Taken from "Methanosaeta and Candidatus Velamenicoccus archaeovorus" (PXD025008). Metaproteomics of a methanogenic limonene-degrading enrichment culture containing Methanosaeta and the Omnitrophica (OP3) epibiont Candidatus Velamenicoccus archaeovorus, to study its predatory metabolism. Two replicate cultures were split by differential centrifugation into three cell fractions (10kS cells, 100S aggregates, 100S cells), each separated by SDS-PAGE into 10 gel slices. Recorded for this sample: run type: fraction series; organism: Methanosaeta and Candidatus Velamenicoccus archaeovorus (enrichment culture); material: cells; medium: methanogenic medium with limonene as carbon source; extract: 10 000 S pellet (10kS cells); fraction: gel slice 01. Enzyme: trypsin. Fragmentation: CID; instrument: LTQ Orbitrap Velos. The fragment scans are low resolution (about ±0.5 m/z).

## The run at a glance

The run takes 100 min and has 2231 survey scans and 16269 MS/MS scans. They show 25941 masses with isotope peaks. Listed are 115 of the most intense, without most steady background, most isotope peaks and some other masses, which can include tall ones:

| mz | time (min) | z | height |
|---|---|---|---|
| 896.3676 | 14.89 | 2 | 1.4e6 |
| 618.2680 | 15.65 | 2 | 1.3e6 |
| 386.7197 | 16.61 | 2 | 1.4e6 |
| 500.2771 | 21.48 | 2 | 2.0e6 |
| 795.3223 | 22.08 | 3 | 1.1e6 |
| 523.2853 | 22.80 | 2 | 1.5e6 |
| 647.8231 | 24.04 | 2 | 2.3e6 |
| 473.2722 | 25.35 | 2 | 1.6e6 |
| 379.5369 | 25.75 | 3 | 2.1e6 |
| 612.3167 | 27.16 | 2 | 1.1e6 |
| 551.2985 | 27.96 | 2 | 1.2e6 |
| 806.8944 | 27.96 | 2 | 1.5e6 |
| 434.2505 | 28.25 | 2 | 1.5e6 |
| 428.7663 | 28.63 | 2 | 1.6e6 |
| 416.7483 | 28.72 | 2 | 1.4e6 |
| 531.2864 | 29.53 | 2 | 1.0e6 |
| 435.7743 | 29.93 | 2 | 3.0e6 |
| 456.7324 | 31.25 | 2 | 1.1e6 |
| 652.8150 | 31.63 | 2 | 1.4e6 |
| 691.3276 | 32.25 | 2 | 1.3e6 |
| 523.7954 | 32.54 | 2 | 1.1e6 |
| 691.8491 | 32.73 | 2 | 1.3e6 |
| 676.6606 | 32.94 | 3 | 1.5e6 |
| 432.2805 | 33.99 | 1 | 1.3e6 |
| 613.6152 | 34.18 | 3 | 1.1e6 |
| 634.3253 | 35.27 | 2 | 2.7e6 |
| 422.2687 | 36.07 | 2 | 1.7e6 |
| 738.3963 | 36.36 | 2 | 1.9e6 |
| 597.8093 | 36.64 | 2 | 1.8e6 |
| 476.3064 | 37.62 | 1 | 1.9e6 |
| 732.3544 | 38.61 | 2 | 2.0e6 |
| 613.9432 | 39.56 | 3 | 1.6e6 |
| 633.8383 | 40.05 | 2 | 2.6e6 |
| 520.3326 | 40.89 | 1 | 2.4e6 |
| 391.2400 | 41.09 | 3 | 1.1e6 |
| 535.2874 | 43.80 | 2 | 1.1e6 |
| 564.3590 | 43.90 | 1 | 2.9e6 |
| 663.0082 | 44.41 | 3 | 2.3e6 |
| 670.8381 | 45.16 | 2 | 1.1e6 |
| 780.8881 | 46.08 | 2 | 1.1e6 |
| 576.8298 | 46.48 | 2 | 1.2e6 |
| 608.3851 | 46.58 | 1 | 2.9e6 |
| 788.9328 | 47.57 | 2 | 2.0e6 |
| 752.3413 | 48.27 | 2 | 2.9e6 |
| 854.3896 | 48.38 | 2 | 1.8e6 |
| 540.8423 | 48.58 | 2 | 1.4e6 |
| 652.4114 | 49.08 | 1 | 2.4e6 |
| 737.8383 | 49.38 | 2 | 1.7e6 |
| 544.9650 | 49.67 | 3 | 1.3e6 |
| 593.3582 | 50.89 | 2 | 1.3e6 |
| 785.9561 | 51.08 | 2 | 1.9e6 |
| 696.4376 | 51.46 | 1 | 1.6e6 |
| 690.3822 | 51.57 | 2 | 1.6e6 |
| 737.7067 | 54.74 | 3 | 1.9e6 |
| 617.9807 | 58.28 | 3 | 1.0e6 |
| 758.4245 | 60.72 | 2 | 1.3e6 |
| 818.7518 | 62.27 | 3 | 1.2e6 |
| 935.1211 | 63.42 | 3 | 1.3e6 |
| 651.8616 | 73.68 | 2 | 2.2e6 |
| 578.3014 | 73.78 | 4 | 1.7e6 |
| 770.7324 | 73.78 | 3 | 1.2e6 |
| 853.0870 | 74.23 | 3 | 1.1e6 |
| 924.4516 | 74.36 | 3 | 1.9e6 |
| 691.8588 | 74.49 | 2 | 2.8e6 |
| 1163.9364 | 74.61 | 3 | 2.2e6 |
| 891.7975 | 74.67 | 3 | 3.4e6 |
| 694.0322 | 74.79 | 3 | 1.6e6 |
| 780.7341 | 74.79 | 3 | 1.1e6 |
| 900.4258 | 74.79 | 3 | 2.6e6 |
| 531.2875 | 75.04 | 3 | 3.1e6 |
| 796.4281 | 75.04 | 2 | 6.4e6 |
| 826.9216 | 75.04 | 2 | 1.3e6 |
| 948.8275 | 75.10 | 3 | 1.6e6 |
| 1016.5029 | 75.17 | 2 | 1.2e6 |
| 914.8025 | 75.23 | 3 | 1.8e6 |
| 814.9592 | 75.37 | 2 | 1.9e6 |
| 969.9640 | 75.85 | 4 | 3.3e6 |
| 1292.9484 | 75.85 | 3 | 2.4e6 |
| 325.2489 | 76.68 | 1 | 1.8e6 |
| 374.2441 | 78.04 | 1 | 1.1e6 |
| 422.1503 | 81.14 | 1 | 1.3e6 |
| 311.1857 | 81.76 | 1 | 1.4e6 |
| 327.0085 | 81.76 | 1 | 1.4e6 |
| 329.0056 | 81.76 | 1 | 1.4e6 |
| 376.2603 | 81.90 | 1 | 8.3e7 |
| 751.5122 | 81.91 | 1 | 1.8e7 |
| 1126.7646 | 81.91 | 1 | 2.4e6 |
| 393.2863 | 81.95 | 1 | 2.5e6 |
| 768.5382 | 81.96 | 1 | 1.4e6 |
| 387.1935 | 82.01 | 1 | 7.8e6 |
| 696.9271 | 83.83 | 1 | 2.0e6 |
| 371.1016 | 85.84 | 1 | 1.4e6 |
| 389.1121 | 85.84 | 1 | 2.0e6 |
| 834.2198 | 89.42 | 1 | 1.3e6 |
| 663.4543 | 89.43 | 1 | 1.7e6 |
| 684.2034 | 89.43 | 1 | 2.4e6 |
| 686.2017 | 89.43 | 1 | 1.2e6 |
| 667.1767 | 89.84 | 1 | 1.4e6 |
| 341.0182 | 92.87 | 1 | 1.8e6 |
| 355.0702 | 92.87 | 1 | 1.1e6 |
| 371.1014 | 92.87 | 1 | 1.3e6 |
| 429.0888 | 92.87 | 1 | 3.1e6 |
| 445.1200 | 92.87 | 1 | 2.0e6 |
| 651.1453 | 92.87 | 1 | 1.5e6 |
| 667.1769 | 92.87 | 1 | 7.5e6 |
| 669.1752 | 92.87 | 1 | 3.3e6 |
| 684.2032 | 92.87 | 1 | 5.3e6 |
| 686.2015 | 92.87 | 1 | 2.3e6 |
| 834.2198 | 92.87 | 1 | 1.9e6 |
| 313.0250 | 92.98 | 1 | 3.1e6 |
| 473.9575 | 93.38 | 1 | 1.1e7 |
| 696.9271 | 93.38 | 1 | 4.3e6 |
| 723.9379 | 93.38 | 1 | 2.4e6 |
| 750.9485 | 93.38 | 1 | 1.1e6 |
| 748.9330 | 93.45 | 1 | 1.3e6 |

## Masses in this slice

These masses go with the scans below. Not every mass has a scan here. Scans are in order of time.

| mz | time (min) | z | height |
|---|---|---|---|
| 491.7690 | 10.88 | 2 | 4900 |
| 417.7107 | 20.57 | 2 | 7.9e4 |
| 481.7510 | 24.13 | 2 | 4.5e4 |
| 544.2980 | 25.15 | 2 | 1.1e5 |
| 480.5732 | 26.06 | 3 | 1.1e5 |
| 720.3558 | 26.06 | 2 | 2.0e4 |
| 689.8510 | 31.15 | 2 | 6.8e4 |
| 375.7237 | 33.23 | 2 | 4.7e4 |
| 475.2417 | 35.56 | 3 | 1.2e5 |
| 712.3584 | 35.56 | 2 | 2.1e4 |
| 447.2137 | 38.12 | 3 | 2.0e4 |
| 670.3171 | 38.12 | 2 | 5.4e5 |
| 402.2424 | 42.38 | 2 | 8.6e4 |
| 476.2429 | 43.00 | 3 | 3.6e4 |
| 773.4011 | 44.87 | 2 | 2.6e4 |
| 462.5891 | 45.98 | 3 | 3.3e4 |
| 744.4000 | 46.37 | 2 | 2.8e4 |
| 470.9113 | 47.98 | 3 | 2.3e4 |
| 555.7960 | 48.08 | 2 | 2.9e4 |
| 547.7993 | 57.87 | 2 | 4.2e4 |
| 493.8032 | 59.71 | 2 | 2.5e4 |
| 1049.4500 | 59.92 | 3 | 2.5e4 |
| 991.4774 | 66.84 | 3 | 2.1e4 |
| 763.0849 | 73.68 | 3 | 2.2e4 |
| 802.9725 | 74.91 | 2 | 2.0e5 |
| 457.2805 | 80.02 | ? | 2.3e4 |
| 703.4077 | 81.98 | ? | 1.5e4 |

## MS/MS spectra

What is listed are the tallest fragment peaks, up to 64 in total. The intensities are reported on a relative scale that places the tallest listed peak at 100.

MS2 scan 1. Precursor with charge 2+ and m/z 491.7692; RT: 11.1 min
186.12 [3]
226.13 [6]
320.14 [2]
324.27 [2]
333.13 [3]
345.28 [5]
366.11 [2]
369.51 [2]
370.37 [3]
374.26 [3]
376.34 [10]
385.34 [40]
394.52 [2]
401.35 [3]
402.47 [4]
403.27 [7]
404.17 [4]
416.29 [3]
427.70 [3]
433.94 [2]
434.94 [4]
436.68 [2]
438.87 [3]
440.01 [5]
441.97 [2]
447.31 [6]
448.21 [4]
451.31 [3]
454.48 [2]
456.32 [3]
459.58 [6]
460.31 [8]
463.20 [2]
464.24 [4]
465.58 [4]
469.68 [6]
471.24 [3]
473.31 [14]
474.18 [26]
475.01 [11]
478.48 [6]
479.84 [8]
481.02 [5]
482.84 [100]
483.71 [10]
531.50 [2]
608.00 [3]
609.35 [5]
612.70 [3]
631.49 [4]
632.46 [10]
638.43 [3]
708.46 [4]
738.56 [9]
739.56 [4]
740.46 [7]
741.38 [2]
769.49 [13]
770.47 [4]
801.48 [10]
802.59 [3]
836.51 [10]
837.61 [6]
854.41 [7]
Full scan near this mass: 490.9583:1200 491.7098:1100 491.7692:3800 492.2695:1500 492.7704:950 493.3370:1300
Likeliest peptide: NVHTADVVK
Confidence in the match: secure, 98%
Assigned peaks: 345.28 [y3], 460.31 [y4], 531.50 [y5], 632.46 [y6], 769.49 [y7], 385.34 [y7++], 638.43 [b6], 836.51 [b8], 376.34 [y7-H2O++], 333.13 [b3-H2O], 186.12 [a2], 482.84 [parent-H2O++], 770.47 [y7 iso1], 837.61 [b8 iso1]

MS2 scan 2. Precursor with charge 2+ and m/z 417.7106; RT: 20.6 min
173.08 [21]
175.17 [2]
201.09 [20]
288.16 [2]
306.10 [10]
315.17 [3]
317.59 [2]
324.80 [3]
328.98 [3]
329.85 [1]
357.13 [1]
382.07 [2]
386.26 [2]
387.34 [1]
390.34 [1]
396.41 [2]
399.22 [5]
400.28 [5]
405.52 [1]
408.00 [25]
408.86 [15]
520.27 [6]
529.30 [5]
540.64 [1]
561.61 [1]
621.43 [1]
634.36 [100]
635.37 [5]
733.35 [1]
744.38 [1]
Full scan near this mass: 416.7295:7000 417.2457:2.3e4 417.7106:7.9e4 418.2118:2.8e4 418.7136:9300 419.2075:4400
Likeliest peptide: TVNVDMR
Confidence in the match: secure, 99%
Assigned peaks: 175.17 [y1], 306.10 [y2], 520.27 [y4], 634.36 [y5], 317.59 [y5++], 201.09 [b2], 315.17 [b3], 529.30 [b5], 288.16 [y2-H2O], 173.08 [a2], 386.26 [a4], 635.37 [y5 iso1]

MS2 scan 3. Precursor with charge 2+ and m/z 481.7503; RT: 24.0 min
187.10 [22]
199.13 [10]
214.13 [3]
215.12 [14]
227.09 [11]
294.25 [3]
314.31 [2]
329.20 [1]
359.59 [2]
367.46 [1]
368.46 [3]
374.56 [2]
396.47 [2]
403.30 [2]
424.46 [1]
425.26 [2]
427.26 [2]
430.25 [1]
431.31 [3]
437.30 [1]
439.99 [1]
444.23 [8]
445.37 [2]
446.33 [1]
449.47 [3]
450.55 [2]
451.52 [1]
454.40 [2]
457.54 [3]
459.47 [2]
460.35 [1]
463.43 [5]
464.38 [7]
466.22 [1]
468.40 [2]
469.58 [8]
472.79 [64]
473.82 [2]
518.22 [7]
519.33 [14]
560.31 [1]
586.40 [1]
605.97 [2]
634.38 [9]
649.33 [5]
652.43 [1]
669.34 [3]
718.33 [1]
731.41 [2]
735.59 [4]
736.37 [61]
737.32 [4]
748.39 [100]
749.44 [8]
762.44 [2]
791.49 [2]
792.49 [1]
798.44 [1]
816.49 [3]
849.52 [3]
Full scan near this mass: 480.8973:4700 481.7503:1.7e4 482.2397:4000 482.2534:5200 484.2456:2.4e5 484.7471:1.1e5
Likeliest peptide: TLNDPQFK
Confidence in the match: secure, 99%
Assigned peaks: 294.25 [y2], 519.33 [y4], 634.38 [y5], 748.39 [y6], 431.31 [y7++], 215.12 [b2], 444.23 [b4], 669.34 [b6], 816.49 [b7], 187.10 [a2], 472.79 [parent-H2O++], 445.37 [b4 iso1], 749.44 [y6 iso1]

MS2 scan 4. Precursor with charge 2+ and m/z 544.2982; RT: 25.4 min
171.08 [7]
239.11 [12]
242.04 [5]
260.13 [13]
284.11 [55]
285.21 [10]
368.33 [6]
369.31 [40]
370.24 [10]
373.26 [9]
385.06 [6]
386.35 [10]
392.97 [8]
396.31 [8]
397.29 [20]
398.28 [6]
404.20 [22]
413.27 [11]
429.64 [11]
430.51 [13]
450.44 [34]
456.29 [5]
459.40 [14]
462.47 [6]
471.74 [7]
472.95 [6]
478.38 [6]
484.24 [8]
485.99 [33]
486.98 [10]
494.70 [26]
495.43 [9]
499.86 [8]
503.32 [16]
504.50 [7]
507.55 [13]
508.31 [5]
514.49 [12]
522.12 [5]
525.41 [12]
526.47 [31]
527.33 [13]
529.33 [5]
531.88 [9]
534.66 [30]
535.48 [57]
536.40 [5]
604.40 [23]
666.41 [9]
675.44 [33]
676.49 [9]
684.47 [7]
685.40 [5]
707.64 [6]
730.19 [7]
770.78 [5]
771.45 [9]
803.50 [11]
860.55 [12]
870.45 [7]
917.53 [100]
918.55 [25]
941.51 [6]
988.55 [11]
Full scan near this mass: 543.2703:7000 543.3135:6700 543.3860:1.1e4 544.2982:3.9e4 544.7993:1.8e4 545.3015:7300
Likeliest peptide: VAGGQATVWAK
Confidence in the match: secure, 99%
Assigned peaks: 404.20 [y3], 503.32 [y4], 604.40 [y5], 675.44 [y6], 803.50 [y7], 860.55 [y8], 917.53 [y9], 459.40 [y9++], 988.55 [y10], 171.08 [b2], 285.21 [b4], 413.27 [b5], 484.24 [b6], 684.47 [b8], 870.45 [b9], 941.51 [b10], 386.35 [y3-H2O], 450.44 [y9-H2O++], 485.99 [y10-H2O++], 396.31 [b5-NH3], 666.41 [b8-H2O], 456.29 [a6], 535.48 [parent-H2O++], 504.50 [y4 iso1], 676.49 [y6 iso1], 918.55 [y9 iso1]

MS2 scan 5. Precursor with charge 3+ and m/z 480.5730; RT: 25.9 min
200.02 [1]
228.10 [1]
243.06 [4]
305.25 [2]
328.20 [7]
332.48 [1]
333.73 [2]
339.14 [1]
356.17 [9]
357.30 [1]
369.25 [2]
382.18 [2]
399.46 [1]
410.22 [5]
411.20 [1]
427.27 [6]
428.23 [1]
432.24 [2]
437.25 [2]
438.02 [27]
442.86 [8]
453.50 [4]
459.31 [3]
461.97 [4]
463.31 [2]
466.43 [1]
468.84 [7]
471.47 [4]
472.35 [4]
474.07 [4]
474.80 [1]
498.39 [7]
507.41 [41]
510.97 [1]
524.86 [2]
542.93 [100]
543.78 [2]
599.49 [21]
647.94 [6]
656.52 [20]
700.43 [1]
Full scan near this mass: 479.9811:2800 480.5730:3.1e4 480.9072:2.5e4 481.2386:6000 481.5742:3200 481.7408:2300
Likeliest peptide: GANLAEM[+15.9949]AGHPSLR
Confidence in the match: secure, 99%
Assigned peaks: 305.25 [y5++], 333.73 [y6++], 369.25 [y7++], 442.86 [y8++], 507.41 [y9++], 542.93 [y10++], 599.49 [y11++], 656.52 [y12++], 438.02 [y12+++], 243.06 [b3], 356.17 [b4], 427.27 [b5], 410.22 [b5-NH3], 357.30 [b4 iso1], 411.20 [b5-NH3 iso1], 428.23 [b5 iso1]

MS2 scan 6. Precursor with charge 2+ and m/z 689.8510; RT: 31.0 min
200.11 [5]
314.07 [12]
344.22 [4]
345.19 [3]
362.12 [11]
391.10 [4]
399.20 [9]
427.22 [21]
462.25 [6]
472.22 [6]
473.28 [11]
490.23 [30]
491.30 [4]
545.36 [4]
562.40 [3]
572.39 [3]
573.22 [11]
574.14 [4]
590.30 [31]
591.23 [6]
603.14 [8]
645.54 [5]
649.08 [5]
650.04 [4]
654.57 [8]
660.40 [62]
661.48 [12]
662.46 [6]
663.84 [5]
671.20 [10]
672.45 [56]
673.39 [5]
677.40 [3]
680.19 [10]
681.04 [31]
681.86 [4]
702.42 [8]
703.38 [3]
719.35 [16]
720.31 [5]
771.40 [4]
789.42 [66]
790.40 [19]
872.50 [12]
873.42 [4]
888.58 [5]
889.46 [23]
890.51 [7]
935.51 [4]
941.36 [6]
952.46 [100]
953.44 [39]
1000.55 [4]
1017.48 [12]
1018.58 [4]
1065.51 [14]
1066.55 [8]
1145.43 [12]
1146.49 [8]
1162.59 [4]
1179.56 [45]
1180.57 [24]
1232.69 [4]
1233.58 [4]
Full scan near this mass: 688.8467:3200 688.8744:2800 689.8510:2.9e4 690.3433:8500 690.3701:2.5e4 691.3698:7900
Likeliest peptide: AQNLYEGIQQSK
Confidence in the match: secure, 99%
Assigned peaks: 362.12 [y3], 490.23 [y4], 660.40 [y6], 789.42 [y7], 952.46 [y8], 1065.51 [y9], 1179.56 [y10], 200.11 [b2], 314.07 [b3], 427.22 [b4], 590.30 [b5], 719.35 [b6], 889.46 [b8], 1017.48 [b9], 1145.43 [b10], 1232.69 [b11], 344.22 [y3-H2O], 472.22 [y4-H2O], 473.28 [y4-NH3], 771.40 [y7-H2O], 935.51 [y8-NH3], 1162.59 [y10-NH3], 572.39 [b5-H2O], 573.22 [b5-NH3], 702.42 [b6-NH3], 872.50 [b8-NH3], 1000.55 [b9-NH3], 399.20 [a4], 562.40 [a5], 681.04 [parent-H2O++], 491.30 [y4 iso1], 574.14 [b5-NH3 iso1], 591.23 [b5 iso1], 661.48 [y6 iso1], 703.38 [b6-NH3 iso1], 720.31 [b6 iso1], 790.40 [y7 iso1], 873.42 [b8-NH3 iso1], 890.51 [b8 iso1], 953.44 [y8 iso1], 1018.58 [b9 iso1], 1066.55 [y9 iso1], 1146.49 [b10 iso1], 1180.57 [y10 iso1], 1233.58 [b11 iso1]

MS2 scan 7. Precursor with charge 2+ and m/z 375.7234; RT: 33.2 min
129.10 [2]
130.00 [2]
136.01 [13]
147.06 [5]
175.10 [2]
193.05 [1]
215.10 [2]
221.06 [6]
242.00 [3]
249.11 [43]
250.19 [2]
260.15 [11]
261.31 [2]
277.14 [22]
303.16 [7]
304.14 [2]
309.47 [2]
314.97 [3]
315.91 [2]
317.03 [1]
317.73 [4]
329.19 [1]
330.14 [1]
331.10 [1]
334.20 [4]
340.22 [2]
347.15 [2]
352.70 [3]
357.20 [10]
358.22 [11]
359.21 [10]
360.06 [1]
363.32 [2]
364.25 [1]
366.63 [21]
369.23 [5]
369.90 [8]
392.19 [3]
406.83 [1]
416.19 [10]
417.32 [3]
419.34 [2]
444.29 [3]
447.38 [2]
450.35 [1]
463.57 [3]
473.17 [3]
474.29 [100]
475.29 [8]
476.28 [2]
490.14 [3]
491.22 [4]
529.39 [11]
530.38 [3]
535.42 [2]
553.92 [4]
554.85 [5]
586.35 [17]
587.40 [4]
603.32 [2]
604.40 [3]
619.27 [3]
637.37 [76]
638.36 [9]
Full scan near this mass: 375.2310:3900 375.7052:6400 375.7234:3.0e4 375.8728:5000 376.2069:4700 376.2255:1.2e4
Likeliest peptide: unassigned

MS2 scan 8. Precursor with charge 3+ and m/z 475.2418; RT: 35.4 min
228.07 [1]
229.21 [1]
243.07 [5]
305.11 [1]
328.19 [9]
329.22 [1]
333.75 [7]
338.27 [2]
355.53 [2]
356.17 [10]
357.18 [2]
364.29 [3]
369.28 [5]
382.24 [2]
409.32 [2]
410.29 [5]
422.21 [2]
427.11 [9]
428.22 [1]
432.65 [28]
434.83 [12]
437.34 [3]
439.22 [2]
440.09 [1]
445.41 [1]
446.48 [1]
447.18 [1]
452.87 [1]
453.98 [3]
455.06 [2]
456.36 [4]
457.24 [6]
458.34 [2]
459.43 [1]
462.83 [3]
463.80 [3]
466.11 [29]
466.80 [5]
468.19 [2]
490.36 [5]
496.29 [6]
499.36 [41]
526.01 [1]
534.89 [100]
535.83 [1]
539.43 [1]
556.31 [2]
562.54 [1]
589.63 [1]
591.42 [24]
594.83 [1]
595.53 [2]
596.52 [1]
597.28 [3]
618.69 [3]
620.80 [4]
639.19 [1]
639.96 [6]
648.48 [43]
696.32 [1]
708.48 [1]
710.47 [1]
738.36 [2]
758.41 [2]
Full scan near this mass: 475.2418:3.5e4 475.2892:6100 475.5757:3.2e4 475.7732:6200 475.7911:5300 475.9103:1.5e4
Relative to scan 5, the neutral mass is about 15.99 Da lighter. Shared peaks include that scan's b3, b4, b5 and y7++. Moved by the same mass, divided by the ion's charge: that scan's y8++ to 434.83, y9++ to 499.36, y10++ to 534.89, y11++ to 591.42, y12++ to 648.48.
Likeliest peptide: GANLAEMAGHPSLR
Confidence in the match: secure, 99%
Assigned peaks: 369.28 [y7++], 434.83 [y8++], 499.36 [y9++], 534.89 [y10++], 591.42 [y11++], 648.48 [y12++], 432.65 [y12+++], 243.07 [b3], 356.17 [b4], 427.11 [b5], 758.41 [b8], 328.19 [a4], 357.18 [b4 iso1], 428.22 [b5 iso1]

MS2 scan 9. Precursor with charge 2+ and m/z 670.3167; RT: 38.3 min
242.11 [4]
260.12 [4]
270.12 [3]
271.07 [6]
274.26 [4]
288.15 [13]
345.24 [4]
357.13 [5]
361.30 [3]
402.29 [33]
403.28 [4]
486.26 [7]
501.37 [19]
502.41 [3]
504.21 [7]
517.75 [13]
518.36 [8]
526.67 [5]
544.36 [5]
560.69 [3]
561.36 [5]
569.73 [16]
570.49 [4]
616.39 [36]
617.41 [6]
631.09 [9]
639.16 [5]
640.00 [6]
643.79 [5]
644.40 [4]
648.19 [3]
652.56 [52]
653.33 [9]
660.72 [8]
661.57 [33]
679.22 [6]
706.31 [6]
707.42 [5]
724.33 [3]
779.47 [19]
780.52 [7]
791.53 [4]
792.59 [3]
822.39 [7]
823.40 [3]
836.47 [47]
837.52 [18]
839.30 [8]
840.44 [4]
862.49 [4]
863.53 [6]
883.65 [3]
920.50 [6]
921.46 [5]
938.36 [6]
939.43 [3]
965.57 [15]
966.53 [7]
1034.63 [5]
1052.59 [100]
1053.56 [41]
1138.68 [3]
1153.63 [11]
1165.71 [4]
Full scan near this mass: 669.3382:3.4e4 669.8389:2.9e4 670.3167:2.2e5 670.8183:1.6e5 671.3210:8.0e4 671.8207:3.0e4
Likeliest peptide: WTSEGYDVGAVR
Confidence in the match: secure, 99%
Assigned peaks: 274.26 [y2], 345.24 [y3], 402.29 [y4], 501.37 [y5], 616.39 [y6], 779.47 [y7], 836.47 [y8], 965.57 [y9], 1052.59 [y10], 1153.63 [y11], 288.15 [b2], 504.21 [b4], 561.36 [b5], 724.33 [b6], 839.30 [b7], 938.36 [b8], 1165.71 [b11], 1034.63 [y10-H2O], 517.75 [y10-H2O++], 270.12 [b2-H2O], 357.13 [b3-H2O], 486.26 [b4-H2O], 706.31 [b6-H2O], 920.50 [b8-H2O], 260.12 [a2], 661.57 [parent-H2O++], 403.28 [y4 iso1], 502.41 [y5 iso1], 617.41 [y6 iso1], 780.52 [y7 iso1], 837.52 [y8 iso1], 840.44 [b7 iso1], 939.43 [b8 iso1], 966.53 [y9 iso1], 1053.56 [y10 iso1]

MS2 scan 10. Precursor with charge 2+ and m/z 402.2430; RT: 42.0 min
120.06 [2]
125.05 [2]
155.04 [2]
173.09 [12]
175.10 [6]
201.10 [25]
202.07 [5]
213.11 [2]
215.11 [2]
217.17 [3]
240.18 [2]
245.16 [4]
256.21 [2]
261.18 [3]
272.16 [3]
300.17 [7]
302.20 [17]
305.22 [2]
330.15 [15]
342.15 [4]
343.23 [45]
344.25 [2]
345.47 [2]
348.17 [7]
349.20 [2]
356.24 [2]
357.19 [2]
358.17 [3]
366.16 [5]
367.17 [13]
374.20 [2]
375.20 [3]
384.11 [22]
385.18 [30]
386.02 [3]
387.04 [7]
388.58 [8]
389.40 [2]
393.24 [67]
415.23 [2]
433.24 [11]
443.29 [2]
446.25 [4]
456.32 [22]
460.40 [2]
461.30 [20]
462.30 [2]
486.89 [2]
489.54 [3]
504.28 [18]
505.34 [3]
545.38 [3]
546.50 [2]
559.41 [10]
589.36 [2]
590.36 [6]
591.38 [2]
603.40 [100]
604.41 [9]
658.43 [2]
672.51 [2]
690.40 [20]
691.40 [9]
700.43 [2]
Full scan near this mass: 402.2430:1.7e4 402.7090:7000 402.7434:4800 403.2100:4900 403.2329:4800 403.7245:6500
Likeliest peptide: LSFLPAR
Confidence in the match: secure, 98%
Assigned peaks: 175.10 [y1], 343.23 [y3], 456.32 [y4], 603.40 [y5], 302.20 [y5++], 690.40 [y6], 201.10 [b2], 348.17 [b3], 461.30 [b4], 330.15 [b3-H2O], 443.29 [b4-H2O], 173.09 [a2], 393.24 [parent-H2O++], 462.30 [b4 iso1], 604.41 [y5 iso1], 691.40 [y6 iso1]

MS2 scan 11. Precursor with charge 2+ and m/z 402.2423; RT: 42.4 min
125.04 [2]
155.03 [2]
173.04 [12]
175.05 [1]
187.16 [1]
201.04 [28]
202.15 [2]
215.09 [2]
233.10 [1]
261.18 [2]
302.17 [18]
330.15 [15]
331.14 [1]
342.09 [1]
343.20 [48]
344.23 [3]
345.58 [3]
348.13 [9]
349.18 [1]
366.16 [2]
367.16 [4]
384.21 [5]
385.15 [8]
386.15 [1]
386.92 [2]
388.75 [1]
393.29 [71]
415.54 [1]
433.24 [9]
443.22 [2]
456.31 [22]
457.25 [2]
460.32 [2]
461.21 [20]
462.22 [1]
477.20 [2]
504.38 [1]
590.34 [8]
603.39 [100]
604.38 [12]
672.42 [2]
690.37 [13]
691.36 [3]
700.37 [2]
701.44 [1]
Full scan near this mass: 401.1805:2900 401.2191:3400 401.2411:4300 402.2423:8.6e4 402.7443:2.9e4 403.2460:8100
The same precursor as scan 10 and at about the same time. Recurring here: that scan's b2, b3, b4, y3, y4, y5, y5++ and y6.
Likeliest peptide: LSFLPAR
Confidence in the match: secure, 99%
Assigned peaks: 343.20 [y3], 456.31 [y4], 603.39 [y5], 302.17 [y5++], 690.37 [y6], 345.58 [y6++], 201.04 [b2], 348.13 [b3], 461.21 [b4], 330.15 [b3-H2O], 173.04 [a2], 433.24 [a4], 393.29 [parent-H2O++], 457.25 [y4 iso1], 462.22 [b4 iso1], 604.38 [y5 iso1], 691.36 [y6 iso1]

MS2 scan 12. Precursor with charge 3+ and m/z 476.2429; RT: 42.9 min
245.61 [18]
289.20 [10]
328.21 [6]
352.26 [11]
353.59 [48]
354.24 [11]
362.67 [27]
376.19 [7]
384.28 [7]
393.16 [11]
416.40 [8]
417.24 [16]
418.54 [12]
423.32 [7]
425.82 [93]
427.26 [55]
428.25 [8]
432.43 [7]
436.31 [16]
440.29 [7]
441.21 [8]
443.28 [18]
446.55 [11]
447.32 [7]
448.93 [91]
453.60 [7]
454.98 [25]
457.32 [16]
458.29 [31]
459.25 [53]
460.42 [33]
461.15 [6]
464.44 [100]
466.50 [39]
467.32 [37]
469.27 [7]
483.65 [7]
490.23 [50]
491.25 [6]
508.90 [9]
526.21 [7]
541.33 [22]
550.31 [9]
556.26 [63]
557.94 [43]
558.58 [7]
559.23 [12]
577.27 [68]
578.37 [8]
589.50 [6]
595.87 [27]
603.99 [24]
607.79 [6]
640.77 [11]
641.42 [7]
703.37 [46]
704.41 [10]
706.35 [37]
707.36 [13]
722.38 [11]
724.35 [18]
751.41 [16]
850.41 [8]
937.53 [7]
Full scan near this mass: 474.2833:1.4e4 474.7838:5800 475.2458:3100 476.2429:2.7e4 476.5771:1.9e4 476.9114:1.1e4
Likeliest peptide: KAQDLFM[+15.9949]SPAFR
Confidence in the match: secure, 99%
Assigned peaks: 393.16 [y3], 490.23 [y4], 245.61 [y4++], 577.27 [y5], 289.20 [y5++], 724.35 [y6], 362.67 [y6++], 436.31 [y7++], 550.31 [y9++], 328.21 [b3], 443.28 [b4], 556.26 [b5], 703.37 [b6], 352.26 [b6++], 850.41 [b7], 425.82 [b7++], 937.53 [b8], 469.27 [b8++], 376.19 [y3-NH3], 541.33 [y9-H2O++], 640.77 [y11-H2O++], 508.90 [b9-H2O++], 491.25 [y4 iso1], 578.37 [y5 iso1], 704.41 [b6 iso1]

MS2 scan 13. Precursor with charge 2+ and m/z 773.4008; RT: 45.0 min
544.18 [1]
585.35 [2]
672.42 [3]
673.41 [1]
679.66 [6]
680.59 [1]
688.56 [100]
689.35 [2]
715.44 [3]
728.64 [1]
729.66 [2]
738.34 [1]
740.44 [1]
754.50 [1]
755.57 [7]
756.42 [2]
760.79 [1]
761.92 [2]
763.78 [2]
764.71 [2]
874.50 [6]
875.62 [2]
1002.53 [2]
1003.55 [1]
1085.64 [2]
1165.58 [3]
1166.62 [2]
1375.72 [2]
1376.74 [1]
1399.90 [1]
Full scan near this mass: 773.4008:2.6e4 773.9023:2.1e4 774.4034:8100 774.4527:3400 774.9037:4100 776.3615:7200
Likeliest peptide: AVPIYQTTSYQFK
Confidence in the match: secure, 99%
Assigned peaks: 585.35 [y4], 1002.53 [y8], 1165.58 [y9], 1375.72 [y11], 688.56 [y11++], 1003.55 [y8 iso1], 1166.62 [y9 iso1], 1376.74 [y11 iso1]

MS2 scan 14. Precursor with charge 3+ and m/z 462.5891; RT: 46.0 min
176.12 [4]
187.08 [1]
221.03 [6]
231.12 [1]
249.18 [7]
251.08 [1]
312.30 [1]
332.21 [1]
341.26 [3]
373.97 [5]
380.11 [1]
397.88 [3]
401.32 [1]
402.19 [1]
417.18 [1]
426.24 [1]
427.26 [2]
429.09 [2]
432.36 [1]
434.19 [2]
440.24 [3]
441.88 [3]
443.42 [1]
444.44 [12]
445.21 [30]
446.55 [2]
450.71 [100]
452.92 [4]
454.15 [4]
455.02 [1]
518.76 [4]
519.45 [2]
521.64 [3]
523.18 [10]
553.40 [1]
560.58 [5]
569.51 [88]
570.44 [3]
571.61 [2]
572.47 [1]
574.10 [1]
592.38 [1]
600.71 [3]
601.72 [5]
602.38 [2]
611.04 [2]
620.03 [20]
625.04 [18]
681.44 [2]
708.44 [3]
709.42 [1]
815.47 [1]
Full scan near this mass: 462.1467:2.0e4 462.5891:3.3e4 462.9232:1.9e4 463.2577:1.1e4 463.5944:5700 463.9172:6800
Likeliest peptide: FTTELIGAIQHR
Confidence in the match: secure, 99%
Assigned peaks: 440.24 [y3], 681.44 [y6], 341.26 [y6++], 397.88 [y7++], 518.76 [y9++], 569.51 [y10++], 620.03 [y11++], 249.18 [b2]

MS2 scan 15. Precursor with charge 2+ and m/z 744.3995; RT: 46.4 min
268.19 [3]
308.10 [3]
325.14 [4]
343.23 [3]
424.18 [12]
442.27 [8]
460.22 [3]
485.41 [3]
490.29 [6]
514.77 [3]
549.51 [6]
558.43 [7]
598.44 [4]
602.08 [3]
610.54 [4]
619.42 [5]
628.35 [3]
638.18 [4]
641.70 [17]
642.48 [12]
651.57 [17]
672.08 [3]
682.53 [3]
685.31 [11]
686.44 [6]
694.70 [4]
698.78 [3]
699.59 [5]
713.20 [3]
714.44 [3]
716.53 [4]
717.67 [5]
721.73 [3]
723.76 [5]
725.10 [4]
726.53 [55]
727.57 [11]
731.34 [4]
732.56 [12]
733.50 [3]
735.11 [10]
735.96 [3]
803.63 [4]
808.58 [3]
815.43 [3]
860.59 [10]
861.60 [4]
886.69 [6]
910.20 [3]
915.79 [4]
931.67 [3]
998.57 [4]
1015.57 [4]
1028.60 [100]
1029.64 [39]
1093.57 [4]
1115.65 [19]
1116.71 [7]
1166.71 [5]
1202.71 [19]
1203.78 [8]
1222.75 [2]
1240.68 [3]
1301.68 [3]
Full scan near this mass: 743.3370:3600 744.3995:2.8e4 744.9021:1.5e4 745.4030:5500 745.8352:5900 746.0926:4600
Likeliest peptide: VSVSSPAGALELETK
Confidence in the match: secure, 99%
Assigned peaks: 490.29 [y4], 619.42 [y5], 732.56 [y6], 803.63 [y7], 860.59 [y8], 931.67 [y9], 1028.60 [y10], 1115.65 [y11], 558.43 [y11++], 1202.71 [y12], 1301.68 [y13], 651.57 [y13++], 460.22 [b5], 628.35 [b7], 685.31 [b8], 998.57 [b11], 1240.68 [b13], 714.44 [y6-H2O], 268.19 [b3-H2O], 442.27 [b5-H2O], 1093.57 [b12-H2O], 1222.75 [b13-H2O], 735.11 [parent-H2O++], 686.44 [b8 iso1], 733.50 [y6 iso1], 861.60 [y8 iso1], 1029.64 [y10 iso1], 1116.71 [y11 iso1], 1203.78 [y12 iso1]

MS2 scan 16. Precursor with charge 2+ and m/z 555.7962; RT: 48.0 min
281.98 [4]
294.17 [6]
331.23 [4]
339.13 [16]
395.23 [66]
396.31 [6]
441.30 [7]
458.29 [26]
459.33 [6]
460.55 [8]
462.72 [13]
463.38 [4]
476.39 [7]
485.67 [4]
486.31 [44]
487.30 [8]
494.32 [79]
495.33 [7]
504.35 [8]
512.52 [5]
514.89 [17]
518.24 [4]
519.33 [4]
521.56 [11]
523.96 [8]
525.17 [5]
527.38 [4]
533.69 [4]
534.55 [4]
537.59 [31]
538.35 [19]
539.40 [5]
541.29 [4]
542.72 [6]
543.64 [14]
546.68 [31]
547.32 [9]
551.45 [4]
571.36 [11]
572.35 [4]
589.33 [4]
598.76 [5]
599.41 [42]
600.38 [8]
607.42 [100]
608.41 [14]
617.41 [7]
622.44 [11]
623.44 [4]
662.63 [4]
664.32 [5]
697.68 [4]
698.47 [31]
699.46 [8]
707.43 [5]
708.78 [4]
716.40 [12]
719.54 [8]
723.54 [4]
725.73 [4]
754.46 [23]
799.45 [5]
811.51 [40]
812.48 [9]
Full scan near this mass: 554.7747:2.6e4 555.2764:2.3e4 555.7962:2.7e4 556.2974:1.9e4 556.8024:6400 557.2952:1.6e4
Likeliest peptide: EGLGFIVTM[+15.9949]K
Confidence in the match: secure, 99%
Assigned peaks: 294.17 [y2], 395.23 [y3], 494.32 [y4], 607.42 [y5], 754.46 [y6], 811.51 [y7], 462.72 [y8++], 504.35 [b5], 617.41 [b6], 716.40 [b7], 339.13 [b4-H2O], 486.31 [b5-H2O], 599.41 [b6-H2O], 698.47 [b7-H2O], 799.45 [b8-H2O], 546.68 [parent-H2O++], 396.31 [y3 iso1], 487.30 [b5-H2O iso1], 495.33 [y4 iso1], 600.38 [b6-H2O iso1], 608.41 [y5 iso1], 699.46 [b7-H2O iso1], 812.48 [y7 iso1]

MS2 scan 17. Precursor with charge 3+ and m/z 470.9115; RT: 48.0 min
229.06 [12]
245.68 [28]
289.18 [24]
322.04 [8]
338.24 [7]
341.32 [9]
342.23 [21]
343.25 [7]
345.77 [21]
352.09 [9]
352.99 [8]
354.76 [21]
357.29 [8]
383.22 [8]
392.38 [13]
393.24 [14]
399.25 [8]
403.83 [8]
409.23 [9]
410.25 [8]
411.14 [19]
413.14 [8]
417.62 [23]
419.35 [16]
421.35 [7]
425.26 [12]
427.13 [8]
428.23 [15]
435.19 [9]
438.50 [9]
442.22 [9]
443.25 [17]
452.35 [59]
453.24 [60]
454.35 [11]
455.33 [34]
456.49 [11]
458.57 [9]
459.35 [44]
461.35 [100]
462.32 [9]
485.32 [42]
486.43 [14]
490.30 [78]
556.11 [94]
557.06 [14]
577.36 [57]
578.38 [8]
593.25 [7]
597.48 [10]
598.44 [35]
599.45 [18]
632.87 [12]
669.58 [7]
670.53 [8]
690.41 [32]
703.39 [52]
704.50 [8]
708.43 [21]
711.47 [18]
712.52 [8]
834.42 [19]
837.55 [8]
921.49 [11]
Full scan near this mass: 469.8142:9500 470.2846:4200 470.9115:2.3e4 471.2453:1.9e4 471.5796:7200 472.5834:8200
Against scan 12, this peptide measures about 15.99 Da lighter. The peaks in common include that scan's b4, b6, y3, y4, y4++, y5 and y5++. Shifted by that mass, divided by the ion's charge: that scan's b7 to 834.42, b8 to 921.49, b8++ to 461.35, y6 to 708.43, y6++ to 354.76.
Likeliest peptide: KAQDLFMSPAFR
Confidence in the match: secure, 99%
Assigned peaks: 393.24 [y3], 490.30 [y4], 245.68 [y4++], 577.36 [y5], 289.18 [y5++], 708.43 [y6], 354.76 [y6++], 428.23 [y7++], 443.25 [b4], 703.39 [b6], 834.42 [b7], 921.49 [b8], 461.35 [b8++], 425.26 [b4-H2O], 452.35 [b8-H2O++], 578.38 [y5 iso1], 704.50 [b6 iso1]

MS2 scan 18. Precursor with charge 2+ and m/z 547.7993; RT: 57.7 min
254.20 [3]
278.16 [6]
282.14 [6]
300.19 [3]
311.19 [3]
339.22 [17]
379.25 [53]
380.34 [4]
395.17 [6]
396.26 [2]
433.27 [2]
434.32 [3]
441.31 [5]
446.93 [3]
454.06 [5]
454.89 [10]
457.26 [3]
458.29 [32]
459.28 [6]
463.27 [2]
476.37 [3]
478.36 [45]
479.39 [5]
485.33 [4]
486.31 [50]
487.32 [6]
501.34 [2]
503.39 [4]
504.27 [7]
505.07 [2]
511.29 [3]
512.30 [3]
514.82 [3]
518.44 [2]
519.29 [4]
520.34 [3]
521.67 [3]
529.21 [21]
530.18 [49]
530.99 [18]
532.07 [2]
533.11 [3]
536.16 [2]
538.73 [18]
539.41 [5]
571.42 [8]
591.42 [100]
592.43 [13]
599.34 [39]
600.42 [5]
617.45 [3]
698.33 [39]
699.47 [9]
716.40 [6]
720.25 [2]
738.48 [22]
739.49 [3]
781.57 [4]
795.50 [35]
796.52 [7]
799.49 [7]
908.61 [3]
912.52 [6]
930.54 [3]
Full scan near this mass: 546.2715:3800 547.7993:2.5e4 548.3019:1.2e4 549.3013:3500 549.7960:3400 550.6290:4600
Against scan 16, the neutral mass is about 15.99 Da lighter. Shared peaks include that scan's b5, b6 and b7. Shifted by that mass: scan 16's y2 to 278.16, y3 to 379.25, y4 to 478.36, y5 to 591.42, y6 to 738.48.
Likeliest peptide: EGLGFIVTMK
Confidence in the match: secure, 99%
Assigned peaks: 278.16 [y2], 379.25 [y3], 478.36 [y4], 591.42 [y5], 738.48 [y6], 795.50 [y7], 908.61 [y8], 454.89 [y8++], 300.19 [b3], 504.27 [b5], 617.45 [b6], 716.40 [b7], 282.14 [b3-H2O], 339.22 [b4-H2O], 486.31 [b5-H2O], 599.34 [b6-H2O], 799.49 [b8-H2O], 930.54 [b9-H2O], 538.73 [parent-H2O++], 380.34 [y3 iso1], 479.39 [y4 iso1], 487.32 [b5-H2O iso1], 592.43 [y5 iso1], 600.42 [b6-H2O iso1], 739.49 [y6 iso1], 796.52 [y7 iso1]

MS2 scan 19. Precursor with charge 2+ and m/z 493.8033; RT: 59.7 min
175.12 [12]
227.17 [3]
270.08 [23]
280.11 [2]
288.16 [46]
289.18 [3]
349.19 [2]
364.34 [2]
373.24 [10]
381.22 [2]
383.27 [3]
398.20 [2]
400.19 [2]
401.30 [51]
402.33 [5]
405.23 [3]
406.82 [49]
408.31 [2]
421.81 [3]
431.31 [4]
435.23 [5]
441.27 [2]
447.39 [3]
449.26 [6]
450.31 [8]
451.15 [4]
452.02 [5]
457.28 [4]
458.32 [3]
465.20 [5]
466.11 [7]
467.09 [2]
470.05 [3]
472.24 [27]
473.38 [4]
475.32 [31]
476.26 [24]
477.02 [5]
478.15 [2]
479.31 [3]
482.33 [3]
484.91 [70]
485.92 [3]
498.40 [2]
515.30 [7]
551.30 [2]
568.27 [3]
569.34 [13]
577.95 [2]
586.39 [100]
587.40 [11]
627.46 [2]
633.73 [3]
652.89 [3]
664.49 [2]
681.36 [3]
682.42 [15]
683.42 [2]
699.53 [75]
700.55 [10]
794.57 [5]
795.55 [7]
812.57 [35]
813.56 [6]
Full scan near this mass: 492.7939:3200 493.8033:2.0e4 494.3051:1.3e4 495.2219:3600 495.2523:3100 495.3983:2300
Likeliest peptide: SSLLNALLR
Confidence in the match: secure, 99%
Assigned peaks: 472.24 [y4], 586.39 [y5], 699.53 [y6], 812.57 [y7], 406.82 [y7++], 515.30 [b5], 270.08 [b3-H2O], 373.24 [a4], 175.12 [b2 or y1], 288.16 [b3 or y2], 401.30 [y3 or b4], 569.34 [b6-NH3 or y5-NH3], 682.42 [b7-NH3 or y6-NH3], 484.91 [parent-H2O++], 473.38 [y4 iso1], 587.40 [y5 iso1], 700.55 [y6 iso1], 813.56 [y7 iso1]

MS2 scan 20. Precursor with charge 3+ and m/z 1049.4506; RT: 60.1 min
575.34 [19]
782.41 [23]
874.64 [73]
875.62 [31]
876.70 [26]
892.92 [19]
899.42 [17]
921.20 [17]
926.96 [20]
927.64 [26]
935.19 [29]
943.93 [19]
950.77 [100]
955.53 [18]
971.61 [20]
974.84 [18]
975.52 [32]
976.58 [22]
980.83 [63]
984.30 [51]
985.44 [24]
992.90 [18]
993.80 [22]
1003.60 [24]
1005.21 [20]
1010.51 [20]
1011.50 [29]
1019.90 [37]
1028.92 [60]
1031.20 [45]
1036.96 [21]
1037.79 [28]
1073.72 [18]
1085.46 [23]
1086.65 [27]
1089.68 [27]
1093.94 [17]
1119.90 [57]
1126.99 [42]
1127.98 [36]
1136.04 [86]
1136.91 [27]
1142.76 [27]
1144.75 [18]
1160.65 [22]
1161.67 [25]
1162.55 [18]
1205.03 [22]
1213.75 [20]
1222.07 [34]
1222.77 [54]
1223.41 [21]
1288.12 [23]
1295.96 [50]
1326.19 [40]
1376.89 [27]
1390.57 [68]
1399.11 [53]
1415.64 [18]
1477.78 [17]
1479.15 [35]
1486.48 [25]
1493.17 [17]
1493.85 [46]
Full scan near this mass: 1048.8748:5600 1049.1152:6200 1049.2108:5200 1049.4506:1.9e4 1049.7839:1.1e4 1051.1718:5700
Likeliest peptide: no confident match

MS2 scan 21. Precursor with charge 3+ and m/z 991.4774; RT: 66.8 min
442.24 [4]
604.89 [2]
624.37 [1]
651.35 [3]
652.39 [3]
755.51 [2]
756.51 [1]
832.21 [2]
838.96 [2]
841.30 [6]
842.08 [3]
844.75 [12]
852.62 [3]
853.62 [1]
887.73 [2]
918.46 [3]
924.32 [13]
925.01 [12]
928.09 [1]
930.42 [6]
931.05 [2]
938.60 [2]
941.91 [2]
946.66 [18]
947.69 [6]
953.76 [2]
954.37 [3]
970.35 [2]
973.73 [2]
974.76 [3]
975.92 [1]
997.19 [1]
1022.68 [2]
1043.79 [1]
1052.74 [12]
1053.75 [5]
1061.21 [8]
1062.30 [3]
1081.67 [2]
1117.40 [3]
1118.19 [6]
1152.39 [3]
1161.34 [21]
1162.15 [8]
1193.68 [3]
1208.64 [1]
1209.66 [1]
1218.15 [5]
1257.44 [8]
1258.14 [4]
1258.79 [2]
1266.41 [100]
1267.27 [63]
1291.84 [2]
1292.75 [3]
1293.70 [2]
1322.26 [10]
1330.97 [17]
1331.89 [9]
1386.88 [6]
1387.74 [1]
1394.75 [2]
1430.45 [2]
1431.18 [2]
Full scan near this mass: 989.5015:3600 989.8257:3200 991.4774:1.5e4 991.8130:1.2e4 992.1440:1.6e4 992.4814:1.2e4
Likeliest peptide: IAQEPISLQTPIGDEGDTHFGDFIEDK
Confidence in the match: secure, 99%
Assigned peaks: 651.35 [y5], 970.35 [y8], 841.30 [y15++], 946.66 [y17++], 1061.21 [y19++], 1117.40 [y20++], 1266.41 [y23++], 844.75 [y23+++], 1330.97 [y24++], 1394.75 [y25++], 1430.45 [y26++], 442.24 [b4], 852.62 [b8], 1081.67 [b10], 924.32 [y25-H2O+++ or b18-H2O++], 1161.34 [y21++ or b22++], 853.62 [b8 iso1]

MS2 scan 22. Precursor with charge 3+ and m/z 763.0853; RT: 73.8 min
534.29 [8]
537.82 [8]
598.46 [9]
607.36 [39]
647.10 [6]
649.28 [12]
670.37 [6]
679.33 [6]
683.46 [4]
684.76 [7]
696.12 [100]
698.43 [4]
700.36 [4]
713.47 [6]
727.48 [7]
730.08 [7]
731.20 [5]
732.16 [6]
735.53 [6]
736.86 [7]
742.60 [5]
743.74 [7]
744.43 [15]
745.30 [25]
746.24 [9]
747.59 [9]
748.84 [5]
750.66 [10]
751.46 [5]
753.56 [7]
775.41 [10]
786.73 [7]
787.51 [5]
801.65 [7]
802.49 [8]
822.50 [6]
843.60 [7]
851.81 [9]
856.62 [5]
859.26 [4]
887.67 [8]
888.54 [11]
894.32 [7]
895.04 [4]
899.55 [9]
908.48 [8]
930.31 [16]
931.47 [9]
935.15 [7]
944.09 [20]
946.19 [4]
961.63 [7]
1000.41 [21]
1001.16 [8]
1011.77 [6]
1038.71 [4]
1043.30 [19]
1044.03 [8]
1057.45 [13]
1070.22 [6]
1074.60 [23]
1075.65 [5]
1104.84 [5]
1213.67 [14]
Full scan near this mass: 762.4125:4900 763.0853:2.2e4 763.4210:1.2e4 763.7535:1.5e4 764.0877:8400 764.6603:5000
Likeliest peptide: RFQPVFIGEPSVEDTIAILR
Confidence in the match: secure, 99%
Assigned peaks: 1213.67 [y11], 607.36 [y11++], 700.36 [y13++], 775.41 [b6], 888.54 [b7], 1074.60 [b9], 679.33 [b12++], 851.81 [b15++], 908.48 [b16++], 944.09 [b17++], 1000.41 [b18++], 598.46 [y11-H2O++], 899.55 [b16-H2O++], 1075.65 [b9 iso1]

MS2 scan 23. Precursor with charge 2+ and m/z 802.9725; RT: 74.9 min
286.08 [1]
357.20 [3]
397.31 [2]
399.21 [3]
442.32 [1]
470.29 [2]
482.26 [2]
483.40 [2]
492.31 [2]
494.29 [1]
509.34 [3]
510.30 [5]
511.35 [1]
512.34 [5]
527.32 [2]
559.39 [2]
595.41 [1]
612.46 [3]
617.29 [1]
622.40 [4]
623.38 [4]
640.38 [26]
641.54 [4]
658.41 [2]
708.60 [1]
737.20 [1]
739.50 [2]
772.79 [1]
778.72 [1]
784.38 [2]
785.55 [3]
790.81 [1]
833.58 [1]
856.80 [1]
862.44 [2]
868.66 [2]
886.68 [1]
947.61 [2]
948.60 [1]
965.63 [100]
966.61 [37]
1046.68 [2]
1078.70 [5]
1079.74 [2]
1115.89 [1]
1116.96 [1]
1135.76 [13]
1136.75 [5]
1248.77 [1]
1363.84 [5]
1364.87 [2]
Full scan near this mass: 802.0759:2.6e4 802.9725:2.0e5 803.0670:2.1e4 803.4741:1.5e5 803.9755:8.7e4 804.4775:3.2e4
Likeliest peptide: LQDLGLPPIVAELAR
Confidence in the match: secure, 99%
Assigned peaks: 559.39 [y5], 658.41 [y6], 868.66 [y8], 965.63 [y9], 1078.70 [y10], 1135.76 [y11], 1363.84 [y13], 357.20 [b3], 527.32 [b5], 640.38 [b6], 1046.68 [b10], 509.34 [b5-H2O], 510.30 [b5-NH3], 622.40 [b6-H2O], 623.38 [b6-NH3], 612.46 [a6], 511.35 [b5-NH3 iso1], 641.54 [b6 iso1], 966.61 [y9 iso1], 1079.74 [y10 iso1], 1136.75 [y11 iso1], 1364.87 [y13 iso1]

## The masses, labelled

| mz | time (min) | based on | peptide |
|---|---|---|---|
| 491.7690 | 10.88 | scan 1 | NVHTADVVK |
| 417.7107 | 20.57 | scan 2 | TVNVDMR |
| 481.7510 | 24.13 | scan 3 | TLNDPQFK |
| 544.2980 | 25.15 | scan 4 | VAGGQATVWAK |
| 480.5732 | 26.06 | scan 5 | GANLAEM[+15.9949]AGHPSLR |
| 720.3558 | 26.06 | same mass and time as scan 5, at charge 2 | GANLAEM[+15.9949]AGHPSLR |
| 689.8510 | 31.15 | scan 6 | AQNLYEGIQQSK |
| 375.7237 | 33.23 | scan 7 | unknown |
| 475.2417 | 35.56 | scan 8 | GANLAEMAGHPSLR |
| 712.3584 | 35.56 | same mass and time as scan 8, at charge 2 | GANLAEMAGHPSLR |
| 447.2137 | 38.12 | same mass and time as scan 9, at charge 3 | WTSEGYDVGAVR |
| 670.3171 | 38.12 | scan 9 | WTSEGYDVGAVR |
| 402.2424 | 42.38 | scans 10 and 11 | LSFLPAR |
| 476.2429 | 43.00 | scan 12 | KAQDLFM[+15.9949]SPAFR |
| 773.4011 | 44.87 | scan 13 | AVPIYQTTSYQFK |
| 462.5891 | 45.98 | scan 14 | FTTELIGAIQHR |
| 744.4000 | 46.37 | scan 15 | VSVSSPAGALELETK |
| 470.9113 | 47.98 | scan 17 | KAQDLFMSPAFR |
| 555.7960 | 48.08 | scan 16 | EGLGFIVTM[+15.9949]K |
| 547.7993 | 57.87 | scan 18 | EGLGFIVTMK |
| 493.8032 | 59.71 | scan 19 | SSLLNALLR |
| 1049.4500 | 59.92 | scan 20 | unknown |
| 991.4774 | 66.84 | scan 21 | IAQEPISLQTPIGDEGDTHFGDFIEDK |
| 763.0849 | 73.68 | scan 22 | RFQPVFIGEPSVEDTIAILR |
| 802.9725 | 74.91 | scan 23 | LQDLGLPPIVAELAR |
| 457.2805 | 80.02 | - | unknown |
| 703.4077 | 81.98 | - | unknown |